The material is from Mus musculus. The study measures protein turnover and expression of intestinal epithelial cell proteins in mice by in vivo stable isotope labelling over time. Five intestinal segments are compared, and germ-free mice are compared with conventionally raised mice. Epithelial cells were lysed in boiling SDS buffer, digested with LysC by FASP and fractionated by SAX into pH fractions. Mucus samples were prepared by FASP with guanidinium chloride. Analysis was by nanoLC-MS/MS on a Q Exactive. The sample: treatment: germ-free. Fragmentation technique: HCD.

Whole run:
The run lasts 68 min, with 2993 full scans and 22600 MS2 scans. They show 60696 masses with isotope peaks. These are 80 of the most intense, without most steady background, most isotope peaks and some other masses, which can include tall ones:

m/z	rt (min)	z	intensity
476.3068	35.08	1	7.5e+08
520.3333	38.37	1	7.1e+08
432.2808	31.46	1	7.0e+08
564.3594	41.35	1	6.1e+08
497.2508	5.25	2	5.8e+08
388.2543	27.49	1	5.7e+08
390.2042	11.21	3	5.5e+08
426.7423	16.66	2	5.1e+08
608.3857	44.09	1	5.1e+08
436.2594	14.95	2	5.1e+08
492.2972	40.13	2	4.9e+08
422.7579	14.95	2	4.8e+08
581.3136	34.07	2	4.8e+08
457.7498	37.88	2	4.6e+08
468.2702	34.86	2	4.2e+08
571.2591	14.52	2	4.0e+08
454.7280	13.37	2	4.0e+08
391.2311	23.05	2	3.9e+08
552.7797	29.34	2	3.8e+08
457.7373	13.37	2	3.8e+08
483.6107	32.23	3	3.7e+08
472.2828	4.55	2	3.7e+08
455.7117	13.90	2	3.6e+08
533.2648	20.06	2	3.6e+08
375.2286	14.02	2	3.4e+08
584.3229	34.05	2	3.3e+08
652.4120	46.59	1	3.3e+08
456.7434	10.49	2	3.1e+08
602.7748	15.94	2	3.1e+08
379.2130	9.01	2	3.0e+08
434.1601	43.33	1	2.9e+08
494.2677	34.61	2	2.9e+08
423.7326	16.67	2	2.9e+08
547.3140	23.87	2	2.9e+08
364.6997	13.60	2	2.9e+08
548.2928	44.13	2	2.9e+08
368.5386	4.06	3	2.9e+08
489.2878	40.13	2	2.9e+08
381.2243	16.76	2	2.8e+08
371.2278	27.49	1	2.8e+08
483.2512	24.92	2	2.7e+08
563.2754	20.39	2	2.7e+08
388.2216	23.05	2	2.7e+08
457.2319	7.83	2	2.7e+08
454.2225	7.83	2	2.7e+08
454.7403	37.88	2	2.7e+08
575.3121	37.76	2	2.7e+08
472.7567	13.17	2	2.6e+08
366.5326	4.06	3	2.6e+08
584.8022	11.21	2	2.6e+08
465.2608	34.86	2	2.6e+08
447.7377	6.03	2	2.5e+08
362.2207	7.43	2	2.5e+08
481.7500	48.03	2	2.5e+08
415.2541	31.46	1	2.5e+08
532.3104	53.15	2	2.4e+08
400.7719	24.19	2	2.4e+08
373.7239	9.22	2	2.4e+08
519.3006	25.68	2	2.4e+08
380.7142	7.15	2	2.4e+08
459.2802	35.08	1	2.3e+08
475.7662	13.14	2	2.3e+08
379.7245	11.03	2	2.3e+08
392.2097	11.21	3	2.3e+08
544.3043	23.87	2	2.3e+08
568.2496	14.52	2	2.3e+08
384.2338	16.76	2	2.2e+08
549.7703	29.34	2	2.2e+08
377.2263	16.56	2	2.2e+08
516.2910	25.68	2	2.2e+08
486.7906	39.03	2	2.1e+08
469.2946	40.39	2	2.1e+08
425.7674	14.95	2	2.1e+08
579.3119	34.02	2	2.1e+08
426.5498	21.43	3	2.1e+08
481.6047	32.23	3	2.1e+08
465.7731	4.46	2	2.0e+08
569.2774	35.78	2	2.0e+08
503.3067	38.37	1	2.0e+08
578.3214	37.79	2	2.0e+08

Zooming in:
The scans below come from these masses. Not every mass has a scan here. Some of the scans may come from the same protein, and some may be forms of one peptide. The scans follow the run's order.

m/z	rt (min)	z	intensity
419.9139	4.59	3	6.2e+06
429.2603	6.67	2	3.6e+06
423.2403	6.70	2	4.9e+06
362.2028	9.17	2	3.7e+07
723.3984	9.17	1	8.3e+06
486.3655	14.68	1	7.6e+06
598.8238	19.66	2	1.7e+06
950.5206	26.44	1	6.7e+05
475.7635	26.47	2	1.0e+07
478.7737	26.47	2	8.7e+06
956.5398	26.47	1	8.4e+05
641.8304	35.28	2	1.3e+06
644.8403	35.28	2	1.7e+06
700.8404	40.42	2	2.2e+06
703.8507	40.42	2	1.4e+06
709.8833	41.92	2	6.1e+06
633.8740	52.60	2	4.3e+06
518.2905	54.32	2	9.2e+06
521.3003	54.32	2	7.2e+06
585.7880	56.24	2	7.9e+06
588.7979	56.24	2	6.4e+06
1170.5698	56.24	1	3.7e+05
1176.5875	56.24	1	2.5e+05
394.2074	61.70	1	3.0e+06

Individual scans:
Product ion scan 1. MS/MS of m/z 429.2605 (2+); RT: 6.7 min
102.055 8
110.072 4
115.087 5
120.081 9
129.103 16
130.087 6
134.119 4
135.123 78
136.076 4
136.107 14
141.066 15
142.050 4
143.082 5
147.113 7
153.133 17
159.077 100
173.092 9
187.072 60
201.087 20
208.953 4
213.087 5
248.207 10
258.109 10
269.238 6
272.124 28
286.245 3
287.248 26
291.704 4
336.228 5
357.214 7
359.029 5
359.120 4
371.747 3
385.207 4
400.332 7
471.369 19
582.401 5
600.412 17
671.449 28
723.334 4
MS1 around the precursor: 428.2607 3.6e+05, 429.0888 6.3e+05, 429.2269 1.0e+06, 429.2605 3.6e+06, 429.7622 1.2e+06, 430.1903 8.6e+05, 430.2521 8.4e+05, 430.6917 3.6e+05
Labelled peaks: 153.133 is y1 | 287.248 is y2 | 400.332 is y3 | 471.369 is y4 | 600.412 is y5 | 671.449 is y6 | 336.228 is y6++ | 371.747 is y7++ | 187.072 is b2 | 258.109 is b3 | 135.123 is y1-H2O | 136.107 is y1-NH3 | 269.238 is y2-H2O | 582.401 is y5-H2O | 291.704 is y5-H2O++ | 159.077 is a2 | 115.087 is internal AA-CO | 143.082 is internal AA | 173.092 is internal AE-CO | 201.087 is internal AE | 248.207 is internal IK[+6.0201] | 272.124 is internal AAE | 385.207 is internal AEAI | 102.055 is E immonium
Candidates, best first:
1. DAAEAIK[+6.0201]K[+6.0201] (confidence 0.99)
Protein: Isocitrate dehydrogenase [NADP] cytoplasmic (Idh1, O88844)

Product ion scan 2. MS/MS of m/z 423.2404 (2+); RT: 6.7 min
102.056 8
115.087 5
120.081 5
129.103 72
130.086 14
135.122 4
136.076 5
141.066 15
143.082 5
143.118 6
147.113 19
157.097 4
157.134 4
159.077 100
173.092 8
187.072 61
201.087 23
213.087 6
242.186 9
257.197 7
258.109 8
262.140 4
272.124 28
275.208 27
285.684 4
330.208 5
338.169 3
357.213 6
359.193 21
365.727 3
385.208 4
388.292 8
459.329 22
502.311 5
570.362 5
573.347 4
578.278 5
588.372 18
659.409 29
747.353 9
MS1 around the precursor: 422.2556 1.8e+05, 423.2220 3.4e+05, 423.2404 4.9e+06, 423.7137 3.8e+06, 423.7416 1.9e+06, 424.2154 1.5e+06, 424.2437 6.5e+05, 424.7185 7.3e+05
Compared with scan 1, the neutral mass is about 12.04 Da lighter. The peaks in common include that scan's b2 and b3. Moved by the same mass: that scan's y2 to 275.208, y3 to 388.292, y4 to 459.329, y5 to 588.372, y6 to 659.409.
Labelled peaks: 147.113 is y1 | 275.208 is y2 | 388.292 is y3 | 459.329 is y4 | 588.372 is y5 | 659.409 is y6 | 330.208 is y6++ | 365.727 is y7++ | 187.072 is b2 | 258.109 is b3 | 129.103 is y1-H2O | 130.086 is y1-NH3 | 257.197 is y2-H2O | 570.362 is y5-H2O | 285.684 is y5-H2O++ | 357.213 is y7-NH3++ | 159.077 is a2 | 115.087 is internal AA-CO | 143.082 is internal AA | 173.092 is internal AE-CO | 201.087 is internal AE | 242.186 is internal IK | 272.124 is internal AAE | 385.208 is internal AEAI | 102.056 is E immonium
Candidates, best first:
1. DAAEAIKK (confidence 0.99)
Protein: Isocitrate dehydrogenase [NADP] cytoplasmic (Idh1, O88844)

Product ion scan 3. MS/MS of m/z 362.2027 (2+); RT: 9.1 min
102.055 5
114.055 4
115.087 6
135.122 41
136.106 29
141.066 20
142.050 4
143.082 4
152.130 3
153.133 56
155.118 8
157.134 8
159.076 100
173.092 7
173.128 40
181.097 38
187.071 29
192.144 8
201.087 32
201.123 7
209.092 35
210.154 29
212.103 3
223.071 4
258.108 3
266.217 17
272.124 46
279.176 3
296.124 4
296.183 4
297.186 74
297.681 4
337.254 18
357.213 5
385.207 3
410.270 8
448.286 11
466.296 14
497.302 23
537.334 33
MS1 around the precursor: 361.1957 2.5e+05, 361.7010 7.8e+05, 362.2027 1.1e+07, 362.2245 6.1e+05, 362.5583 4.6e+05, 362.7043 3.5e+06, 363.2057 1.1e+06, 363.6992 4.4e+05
Against scan 1, this peptide measures about 134.12 Da lighter. Recurring here: scan 1's b2, b3 and y1. Shifted by that mass: scan 1's y3 to 266.217 (y2 here), y4 to 337.254 (y3 here), y5 to 466.296 (y4 here), y6 to 537.334 (y5 here).
Labelled peaks: 153.133 is y1 | 266.217 is y2 | 337.254 is y3 | 466.296 is y4 | 537.334 is y5 | 187.071 is b2 | 258.108 is b3 | 135.122 is y1-H2O | 136.106 is y1-NH3 | 448.286 is y4-H2O | 159.076 is a2 | 272.124 is internal AAE | 385.207 is internal AEAI | 102.055 is E immonium
Candidates, best first:
1. DAAEAIK[+6.0201] (confidence 0.99)
Protein: Isocitrate dehydrogenase [NADP] cytoplasmic (Idh1, O88844)

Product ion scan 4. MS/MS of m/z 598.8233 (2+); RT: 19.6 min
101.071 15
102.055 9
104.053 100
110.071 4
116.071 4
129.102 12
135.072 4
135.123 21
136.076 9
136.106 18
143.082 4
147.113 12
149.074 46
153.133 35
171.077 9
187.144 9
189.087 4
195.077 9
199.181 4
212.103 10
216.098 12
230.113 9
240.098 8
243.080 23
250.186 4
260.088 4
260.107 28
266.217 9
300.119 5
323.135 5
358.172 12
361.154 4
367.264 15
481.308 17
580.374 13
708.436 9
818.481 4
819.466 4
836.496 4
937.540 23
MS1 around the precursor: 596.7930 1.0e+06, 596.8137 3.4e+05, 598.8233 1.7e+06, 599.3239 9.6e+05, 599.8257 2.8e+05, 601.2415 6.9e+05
Labelled peaks: 153.133 is y1 | 266.217 is y2 | 367.264 is y3 | 481.308 is y4 | 580.374 is y5 | 708.436 is y6 | 836.496 is y7 | 937.540 is y8 | 260.107 is b2 | 361.154 is b3 | 135.123 is y1-H2O | 136.106 is y1-NH3 | 818.481 is y7-H2O | 819.466 is y7-NH3 | 243.080 is b2-NH3 | 212.103 is internal QT-H2O | 216.098 is internal NT | 230.113 is internal QT | 358.172 is internal QTQ | 101.071 is Q immonium | 104.053 is M immonium
Candidates, best first:
1. MQTQQVNTLK[+6.0201] (confidence 0.99)
Protein: Rho-associated protein kinase 2 (Rock2, P70336)

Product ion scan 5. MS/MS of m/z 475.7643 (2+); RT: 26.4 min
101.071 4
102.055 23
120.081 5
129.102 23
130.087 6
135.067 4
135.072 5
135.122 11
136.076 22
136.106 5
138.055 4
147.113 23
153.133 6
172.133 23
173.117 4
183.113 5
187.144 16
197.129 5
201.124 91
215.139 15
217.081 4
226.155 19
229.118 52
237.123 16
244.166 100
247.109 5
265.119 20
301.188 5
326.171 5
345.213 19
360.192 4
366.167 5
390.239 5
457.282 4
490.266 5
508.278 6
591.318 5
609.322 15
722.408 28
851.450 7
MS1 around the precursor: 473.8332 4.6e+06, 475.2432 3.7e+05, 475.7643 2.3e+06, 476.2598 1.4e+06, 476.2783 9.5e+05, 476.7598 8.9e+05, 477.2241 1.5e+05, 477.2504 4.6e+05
Labelled peaks: 147.113 is y1 | 244.166 is y2 | 345.213 is y3 | 508.278 is y4 | 609.322 is y5 | 722.408 is y6 | 851.450 is y7 | 229.118 is b2 | 129.102 is y1-H2O | 130.087 is y1-NH3 | 226.155 is y2-H2O | 490.266 is y4-H2O | 591.318 is y5-H2O | 201.124 is a2 | 187.144 is internal IT-CO | 197.129 is internal IT-H2O | 215.139 is internal IT | 237.123 is internal TY-CO | 247.109 is internal TY-H2O | 265.119 is internal TY | 366.167 is internal TYT | 102.055 is E immonium | 136.076 is Y immonium
Candidates, best first:
1. VEITYTPK (confidence 0.99)
Protein: Isocitrate dehydrogenase [NADP] cytoplasmic (Idh1, O88844)

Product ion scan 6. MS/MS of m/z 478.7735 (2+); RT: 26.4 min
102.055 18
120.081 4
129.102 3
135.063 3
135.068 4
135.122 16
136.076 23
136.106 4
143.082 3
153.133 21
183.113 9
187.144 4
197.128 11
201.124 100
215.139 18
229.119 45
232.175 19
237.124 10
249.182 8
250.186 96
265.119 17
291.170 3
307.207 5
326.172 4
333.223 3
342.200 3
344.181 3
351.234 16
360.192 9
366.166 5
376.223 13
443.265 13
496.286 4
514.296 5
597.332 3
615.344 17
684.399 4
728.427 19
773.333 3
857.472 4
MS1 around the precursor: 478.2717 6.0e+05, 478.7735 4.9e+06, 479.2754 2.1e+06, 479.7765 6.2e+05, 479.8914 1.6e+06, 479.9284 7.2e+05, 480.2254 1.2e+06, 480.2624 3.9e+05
Compared with scan 5, the neutral mass is about 6.02 Da heavier. Shared peaks include that scan's b2. Moved by the same mass: scan 5's y1 to 153.133, y2 to 250.186, y3 to 351.234, y4 to 514.296, y5 to 615.344.
Labelled peaks: 153.133 is y1 | 250.186 is y2 | 351.234 is y3 | 514.296 is y4 | 615.344 is y5 | 728.427 is y6 | 857.472 is y7 | 229.119 is b2 | 342.200 is b3 | 135.122 is y1-H2O | 136.106 is y1-NH3 | 232.175 is y2-H2O | 333.223 is y3-H2O | 496.286 is y4-H2O | 597.332 is y5-H2O | 201.124 is a2 | 187.144 is internal IT-CO | 197.128 is internal IT-H2O | 215.139 is internal IT | 237.124 is internal TY-CO | 265.119 is internal TY | 326.172 is internal EIT-H2O | 344.181 is internal EIT | 366.166 is internal TYT | 102.055 is E immonium | 136.076 is Y immonium
Candidates, best first:
1. VEITYTPK[+6.0201] (confidence 0.99)
Protein: Isocitrate dehydrogenase [NADP] cytoplasmic (Idh1, O88844)

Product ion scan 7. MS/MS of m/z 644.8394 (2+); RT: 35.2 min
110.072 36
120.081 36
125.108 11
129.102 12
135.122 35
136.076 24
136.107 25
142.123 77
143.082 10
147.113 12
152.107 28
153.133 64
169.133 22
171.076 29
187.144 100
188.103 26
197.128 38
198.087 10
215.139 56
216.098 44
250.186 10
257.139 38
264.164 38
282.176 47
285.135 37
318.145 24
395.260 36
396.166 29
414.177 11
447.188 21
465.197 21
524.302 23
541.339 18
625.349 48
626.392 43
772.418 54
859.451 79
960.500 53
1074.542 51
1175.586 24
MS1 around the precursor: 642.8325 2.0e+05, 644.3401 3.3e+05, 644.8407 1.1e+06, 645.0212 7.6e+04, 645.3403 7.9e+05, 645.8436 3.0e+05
Labelled peaks: 153.133 is y1 | 282.176 is y2 | 395.260 is y3 | 524.302 is y4 | 625.349 is y5 | 772.418 is y6 | 859.451 is y7 | 960.500 is y8 | 1074.542 is y9 | 1175.586 is y10 | 215.139 is b2 | 135.122 is y1-H2O | 136.107 is y1-NH3 | 264.164 is y2-H2O | 197.128 is b2-H2O | 187.144 is a2 | 188.103 is internal TN-CO | 198.087 is internal TN-H2O | 216.098 is internal TN | 465.197 is internal SFTE | 120.081 is F immonium
Candidates, best first:
1. LTNTSFTEIEK[+6.0201] (confidence 0.99)
Protein: ADP-ribosylation factor GTPase-activating protein 3 (Arfgap3, Q9D8S3)

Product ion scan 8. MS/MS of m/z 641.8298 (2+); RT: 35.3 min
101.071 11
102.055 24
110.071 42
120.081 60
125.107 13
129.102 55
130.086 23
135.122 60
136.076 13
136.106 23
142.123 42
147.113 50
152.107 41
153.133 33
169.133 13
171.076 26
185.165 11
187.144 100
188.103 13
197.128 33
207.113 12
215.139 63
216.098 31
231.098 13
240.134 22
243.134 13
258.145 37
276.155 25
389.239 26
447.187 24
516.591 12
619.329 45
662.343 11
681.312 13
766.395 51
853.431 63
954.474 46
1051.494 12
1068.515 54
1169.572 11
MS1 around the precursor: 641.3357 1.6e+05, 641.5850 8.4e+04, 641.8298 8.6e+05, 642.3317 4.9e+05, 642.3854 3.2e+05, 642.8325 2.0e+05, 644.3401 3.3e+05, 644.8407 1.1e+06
Relative to scan 7, the neutral mass is about 6.02 Da lighter. The peaks in common include that scan's b2. Shifted by that mass: scan 7's y1 to 147.113, y2 to 276.155, y3 to 389.239, y5 to 619.329, y6 to 766.395.
Labelled peaks: 147.113 is y1 | 276.155 is y2 | 389.239 is y3 | 619.329 is y5 | 766.395 is y6 | 853.431 is y7 | 954.474 is y8 | 1068.515 is y9 | 1169.572 is y10 | 215.139 is b2 | 129.102 is y1-H2O | 130.086 is y1-NH3 | 258.145 is y2-H2O | 1051.494 is y9-NH3 | 197.128 is b2-H2O | 187.144 is a2 | 188.103 is internal TN-CO | 216.098 is internal TN | 231.098 is internal TE | 243.134 is internal EI | 102.055 is E immonium | 120.081 is F immonium
Candidates, best first:
1. LTNTSFTEIEK (confidence 0.99)
Protein: ADP-ribosylation factor GTPase-activating protein 3 (Arfgap3, Q9D8S3)

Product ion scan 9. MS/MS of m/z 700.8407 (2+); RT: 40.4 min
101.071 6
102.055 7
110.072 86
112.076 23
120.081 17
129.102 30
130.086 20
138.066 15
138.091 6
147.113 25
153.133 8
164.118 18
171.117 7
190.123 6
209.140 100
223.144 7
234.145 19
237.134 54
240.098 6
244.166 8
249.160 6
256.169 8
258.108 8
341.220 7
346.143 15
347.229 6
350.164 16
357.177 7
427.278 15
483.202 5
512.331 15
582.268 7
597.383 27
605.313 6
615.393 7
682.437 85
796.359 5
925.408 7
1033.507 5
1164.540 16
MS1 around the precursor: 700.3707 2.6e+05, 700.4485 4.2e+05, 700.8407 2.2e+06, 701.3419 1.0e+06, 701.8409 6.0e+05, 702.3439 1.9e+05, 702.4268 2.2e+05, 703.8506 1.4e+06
Labelled peaks: 147.113 is y1 | 234.145 is y2 | 347.229 is y3 | 605.313 is y5 | 1033.507 is y9 | 1164.540 is y10 | 237.134 is b2 | 483.202 is b4 | 582.268 is b5 | 796.359 is b7 | 925.408 is b8 | 129.102 is y1-H2O | 130.086 is y1-NH3 | 350.164 is b3-H2O | 209.140 is a2 | 346.143 is internal VMD | 102.055 is E immonium | 110.072 is H immonium
Candidates, best first:
1. HVMDVVDEELSK (confidence 0.99)
Protein: Lon protease homolog, mitochondrial (Lonp1, Q8CGK3)

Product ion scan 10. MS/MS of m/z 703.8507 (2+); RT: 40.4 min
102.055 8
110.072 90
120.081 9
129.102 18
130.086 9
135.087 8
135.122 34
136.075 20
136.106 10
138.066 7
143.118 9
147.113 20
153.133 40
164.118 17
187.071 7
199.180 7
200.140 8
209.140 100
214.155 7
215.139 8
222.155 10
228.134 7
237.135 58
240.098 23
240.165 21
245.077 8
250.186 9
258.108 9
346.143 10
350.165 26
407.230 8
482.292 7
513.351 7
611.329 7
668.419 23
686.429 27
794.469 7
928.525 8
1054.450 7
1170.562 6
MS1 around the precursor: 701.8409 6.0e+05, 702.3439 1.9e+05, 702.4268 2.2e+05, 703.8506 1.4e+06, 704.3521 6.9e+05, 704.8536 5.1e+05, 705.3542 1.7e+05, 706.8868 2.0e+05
Relative to scan 9, this peptide measures about 6.02 Da heavier. The peaks in common include scan 9's b2. Shifted by that mass: that scan's y1 to 153.133, y2 to 240.165, y5 to 611.329, y10 to 1170.562.
Labelled peaks: 153.133 is y1 | 240.165 is y2 | 482.292 is y4 | 611.329 is y5 | 1170.562 is y10 | 237.135 is b2 | 1054.450 is b9 | 135.122 is y1-H2O | 136.106 is y1-NH3 | 222.155 is y2-H2O | 350.165 is b3-H2O | 209.140 is a2 | 245.077 is internal DE | 346.143 is internal VMD | 102.055 is E immonium | 110.072 is H immonium
Candidates, best first:
1. HVMDVVDEELSK[+6.0201] (confidence 0.99)
Protein: Lon protease homolog, mitochondrial (Lonp1, Q8CGK3)

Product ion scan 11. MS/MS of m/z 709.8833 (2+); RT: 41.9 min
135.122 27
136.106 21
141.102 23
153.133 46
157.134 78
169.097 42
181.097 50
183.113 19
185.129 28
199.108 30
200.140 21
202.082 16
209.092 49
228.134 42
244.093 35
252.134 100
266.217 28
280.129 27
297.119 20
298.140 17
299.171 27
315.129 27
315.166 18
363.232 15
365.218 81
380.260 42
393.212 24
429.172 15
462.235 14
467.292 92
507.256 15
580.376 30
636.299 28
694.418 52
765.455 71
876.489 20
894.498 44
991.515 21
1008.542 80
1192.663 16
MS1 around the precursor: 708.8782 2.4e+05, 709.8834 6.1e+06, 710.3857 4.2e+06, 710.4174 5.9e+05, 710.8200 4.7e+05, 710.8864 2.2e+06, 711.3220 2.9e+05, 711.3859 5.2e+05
Labelled peaks: 153.133 is y1 | 266.217 is y2 | 380.260 is y3 | 467.292 is y4 | 580.376 is y5 | 694.418 is y6 | 765.455 is y7 | 894.498 is y8 | 1008.542 is y9 | 1192.663 is y11 | 298.140 is b3 | 135.122 is y1-H2O | 136.106 is y1-NH3 | 363.232 is y3-NH3 | 876.489 is y8-H2O | 991.515 is y9-NH3 | 209.092 is b2-H2O | 280.129 is b3-H2O | 393.212 is b4-H2O | 507.256 is b5-H2O | 636.299 is b6-H2O | 199.108 is a2 | 141.102 is internal PA-CO | 157.134 is internal AL-CO | 169.097 is internal PA | 185.129 is internal AL | 200.140 is internal LN-CO | 202.082 is internal SN | 228.134 is internal LN | 244.093 is internal NE | 297.119 is internal NEA-H2O | 299.171 is internal ALN | 315.129 is internal NEA | 315.166 is internal NLS | 429.172 is internal NEAN
Candidates, best first:
1. EPALNEANLSNLK[+6.0201] (confidence 0.99)
Protein: Proteasome activator complex subunit 1 (Psme1, P97371)

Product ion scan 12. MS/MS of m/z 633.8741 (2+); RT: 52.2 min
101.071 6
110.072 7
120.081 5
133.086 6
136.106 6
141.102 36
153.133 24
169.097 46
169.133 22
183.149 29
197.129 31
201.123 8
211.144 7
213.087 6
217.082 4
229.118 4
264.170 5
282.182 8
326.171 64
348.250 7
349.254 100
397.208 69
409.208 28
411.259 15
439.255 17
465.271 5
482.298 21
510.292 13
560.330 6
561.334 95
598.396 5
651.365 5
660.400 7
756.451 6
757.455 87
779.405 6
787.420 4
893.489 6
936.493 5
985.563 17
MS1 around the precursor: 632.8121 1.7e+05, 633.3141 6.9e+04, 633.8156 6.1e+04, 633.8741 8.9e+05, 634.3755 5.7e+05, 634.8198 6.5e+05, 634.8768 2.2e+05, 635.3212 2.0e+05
Labelled peaks: 153.133 is y1 | 349.254 is y3 | 561.334 is y5 | 660.400 is y6 | 757.455 is y7 | 985.563 is y9 | 169.097 is b2 | 282.182 is b3 | 397.208 is b4 | 510.292 is b5 | 136.106 is y1-NH3 | 264.170 is b3-H2O | 141.102 is a2 | 482.298 is a5 | 169.133 is internal PV-CO | 183.149 is internal PL-CO | 197.129 is internal PV | 201.123 is internal LD-CO | 211.144 is internal PL | 213.087 is internal PD | 229.118 is internal LD | 326.171 is internal PLD | 409.208 is internal PVPD | 439.255 is internal PLDI
Candidates, best first:
1. APLDIPVPDPVK[+6.0201] (confidence 0.99)
Protein: Proteasome activator complex subunit 1 (Psme1, P97371)

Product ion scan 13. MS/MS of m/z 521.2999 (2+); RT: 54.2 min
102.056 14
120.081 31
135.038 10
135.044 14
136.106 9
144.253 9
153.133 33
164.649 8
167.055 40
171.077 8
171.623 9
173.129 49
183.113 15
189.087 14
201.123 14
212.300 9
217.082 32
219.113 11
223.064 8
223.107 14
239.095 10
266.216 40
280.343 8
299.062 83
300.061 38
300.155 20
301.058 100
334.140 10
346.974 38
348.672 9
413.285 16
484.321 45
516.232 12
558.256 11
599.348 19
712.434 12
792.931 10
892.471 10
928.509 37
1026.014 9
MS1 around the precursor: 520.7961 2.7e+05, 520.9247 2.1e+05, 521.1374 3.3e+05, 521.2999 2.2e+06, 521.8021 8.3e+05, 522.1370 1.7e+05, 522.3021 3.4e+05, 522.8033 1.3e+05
Labelled peaks: 153.133 is y1 | 266.216 is y2 | 413.285 is y3 | 484.321 is y4 | 599.348 is y5 | 712.434 is y6 | 928.509 is y8 | 201.123 is b2 | 136.106 is y1-NH3 | 183.113 is b2-H2O | 173.129 is a2 | 300.155 is internal LDA | 334.140 is internal DAF | 102.056 is E immonium | 120.081 is F immonium
Candidates, best first:
1. ISELDAFLK[+6.0201] (confidence 0.99)
Protein: Proteasome activator complex subunit 1 (Psme1, P97371)

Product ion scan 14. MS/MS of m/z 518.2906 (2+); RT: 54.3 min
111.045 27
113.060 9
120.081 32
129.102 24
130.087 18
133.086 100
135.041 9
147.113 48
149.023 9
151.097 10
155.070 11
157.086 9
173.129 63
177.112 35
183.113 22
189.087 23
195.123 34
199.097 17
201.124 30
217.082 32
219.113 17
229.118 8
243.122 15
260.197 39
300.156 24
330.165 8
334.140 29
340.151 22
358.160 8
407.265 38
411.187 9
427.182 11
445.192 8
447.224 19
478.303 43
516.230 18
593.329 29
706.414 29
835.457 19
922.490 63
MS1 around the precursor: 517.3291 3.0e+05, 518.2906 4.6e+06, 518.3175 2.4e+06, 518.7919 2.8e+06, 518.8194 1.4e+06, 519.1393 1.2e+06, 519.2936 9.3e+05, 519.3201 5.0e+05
Relative to scan 13, this peptide measures about 6.02 Da lighter. The peaks in common include scan 13's b2. Moved by the same mass: that scan's y1 to 147.113, y2 to 260.197, y3 to 407.265, y4 to 478.303, y5 to 593.329.
Labelled peaks: 147.113 is y1 | 260.197 is y2 | 407.265 is y3 | 478.303 is y4 | 593.329 is y5 | 706.414 is y6 | 835.457 is y7 | 922.490 is y8 | 201.124 is b2 | 330.165 is b3 | 129.102 is y1-H2O | 130.087 is y1-NH3 | 183.113 is b2-H2O | 173.129 is a2 | 189.087 is internal SE-CO | 217.082 is internal SE | 219.113 is internal AF | 229.118 is internal LD | 300.156 is internal LDA | 334.140 is internal DAF | 340.151 is internal ELD-H2O | 358.160 is internal ELD | 445.192 is internal SELD | 447.224 is internal LDAF | 120.081 is F immonium
Candidates, best first:
1. ISELDAFLK (confidence 0.99)
Protein: Proteasome activator complex subunit 1 (Psme1, P97371)

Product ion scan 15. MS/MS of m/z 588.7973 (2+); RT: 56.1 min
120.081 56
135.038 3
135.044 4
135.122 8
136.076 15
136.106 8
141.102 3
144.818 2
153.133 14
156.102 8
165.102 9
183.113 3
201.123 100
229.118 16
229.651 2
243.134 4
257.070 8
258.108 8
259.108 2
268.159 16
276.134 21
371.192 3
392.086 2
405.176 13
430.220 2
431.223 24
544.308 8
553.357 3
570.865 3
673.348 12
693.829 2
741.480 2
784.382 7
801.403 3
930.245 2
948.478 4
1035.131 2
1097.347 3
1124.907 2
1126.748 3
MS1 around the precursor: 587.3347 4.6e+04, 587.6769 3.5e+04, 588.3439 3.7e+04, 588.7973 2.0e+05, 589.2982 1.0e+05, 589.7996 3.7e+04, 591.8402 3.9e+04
Labelled peaks: 153.133 is y1 | 268.159 is y2 | 431.223 is y3 | 544.308 is y4 | 673.348 is y5 | 801.403 is y6 | 948.478 is y7 | 229.118 is b2 | 135.122 is y1-H2O | 136.106 is y1-NH3 | 784.382 is y6-NH3 | 201.123 is a2 | 243.134 is internal EI | 258.108 is internal QE | 276.134 is internal FQ | 371.192 is internal QEI | 405.176 is internal FQE | 120.081 is F immonium | 136.076 is Y immonium
Candidates, best first:
1. DIFQEIYDK[+6.0201] (confidence 0.99)
Protein: Isocitrate dehydrogenase [NADP] cytoplasmic (Idh1, O88844)

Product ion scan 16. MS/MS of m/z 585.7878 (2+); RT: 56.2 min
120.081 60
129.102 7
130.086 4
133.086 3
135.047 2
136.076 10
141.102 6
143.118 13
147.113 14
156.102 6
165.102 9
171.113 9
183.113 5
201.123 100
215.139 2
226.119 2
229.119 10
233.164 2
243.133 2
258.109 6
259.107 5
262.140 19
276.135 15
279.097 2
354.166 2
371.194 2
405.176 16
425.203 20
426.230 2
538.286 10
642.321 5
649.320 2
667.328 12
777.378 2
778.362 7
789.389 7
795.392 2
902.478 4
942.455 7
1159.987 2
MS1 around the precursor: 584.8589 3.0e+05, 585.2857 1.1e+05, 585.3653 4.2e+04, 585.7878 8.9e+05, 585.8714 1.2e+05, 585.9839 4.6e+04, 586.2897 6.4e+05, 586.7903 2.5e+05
Relative to scan 15, this peptide measures about 6.02 Da lighter. The peaks in common include that scan's b2. Moved by the same mass: scan 15's y1 to 147.113, y2 to 262.140, y3 to 425.203, y4 to 538.286, y5 to 667.328.
Labelled peaks: 147.113 is y1 | 262.140 is y2 | 425.203 is y3 | 538.286 is y4 | 667.328 is y5 | 795.392 is y6 | 942.455 is y7 | 229.119 is b2 | 129.102 is y1-H2O | 130.086 is y1-NH3 | 649.320 is y5-H2O | 777.378 is y6-H2O | 778.362 is y6-NH3 | 201.123 is a2 | 215.139 is internal EI-CO | 243.133 is internal EI | 258.109 is internal QE | 276.135 is internal FQ | 279.097 is internal YD | 371.194 is internal QEI | 405.176 is internal FQE | 120.081 is F immonium | 136.076 is Y immonium
Candidates, best first:
1. DIFQEIYDK (confidence 0.99)
Protein: Isocitrate dehydrogenase [NADP] cytoplasmic (Idh1, O88844)

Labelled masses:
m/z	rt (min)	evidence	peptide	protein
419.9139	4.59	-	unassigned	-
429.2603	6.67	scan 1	DAAEAIK[+6.0201]K[+6.0201]	Idh1
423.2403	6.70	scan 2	DAAEAIKK	Idh1
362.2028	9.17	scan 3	DAAEAIK[+6.0201]	Idh1
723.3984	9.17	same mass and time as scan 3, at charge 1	DAAEAIK[+6.0201]	Idh1
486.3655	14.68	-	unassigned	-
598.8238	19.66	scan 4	MQTQQVNTLK[+6.0201]	Rock2
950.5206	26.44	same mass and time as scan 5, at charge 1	VEITYTPK	Idh1
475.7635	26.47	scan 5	VEITYTPK	Idh1
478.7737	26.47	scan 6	VEITYTPK[+6.0201]	Idh1
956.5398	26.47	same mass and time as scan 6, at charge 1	VEITYTPK[+6.0201]	Idh1
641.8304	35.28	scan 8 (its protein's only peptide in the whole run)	LTNTSFTEIEK	Arfgap3 (rests on one peptide)
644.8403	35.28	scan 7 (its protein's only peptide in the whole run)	LTNTSFTEIEK[+6.0201]	Arfgap3 (rests on one peptide)
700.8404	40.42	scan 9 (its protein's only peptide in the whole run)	HVMDVVDEELSK	Lonp1 (rests on one peptide)
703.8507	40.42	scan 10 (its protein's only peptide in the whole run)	HVMDVVDEELSK[+6.0201]	Lonp1 (rests on one peptide)
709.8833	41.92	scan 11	EPALNEANLSNLK[+6.0201]	Psme1
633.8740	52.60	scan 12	APLDIPVPDPVK[+6.0201]	Psme1
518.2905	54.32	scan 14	ISELDAFLK	Psme1
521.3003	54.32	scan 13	ISELDAFLK[+6.0201]	Psme1
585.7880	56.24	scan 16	DIFQEIYDK	Idh1
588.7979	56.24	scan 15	DIFQEIYDK[+6.0201]	Idh1
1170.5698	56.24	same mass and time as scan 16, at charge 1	DIFQEIYDK	Idh1
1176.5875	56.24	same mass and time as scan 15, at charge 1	DIFQEIYDK[+6.0201]	Idh1
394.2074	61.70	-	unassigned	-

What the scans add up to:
- Scans 1, 2, 3, 5, 6, 15 and 16: 4 peptides of Isocitrate dehydrogenase [NADP] cytoplasmic (Idh1, O88844). These scans cover residues 59-66, 152-159 and 225-233 of its 414 residues.
- Scans 11, 12, 13 and 14: 3 peptides of Proteasome activator complex subunit 1 (Psme1, P97371). These scans cover residues 37-70 of its 249 residues.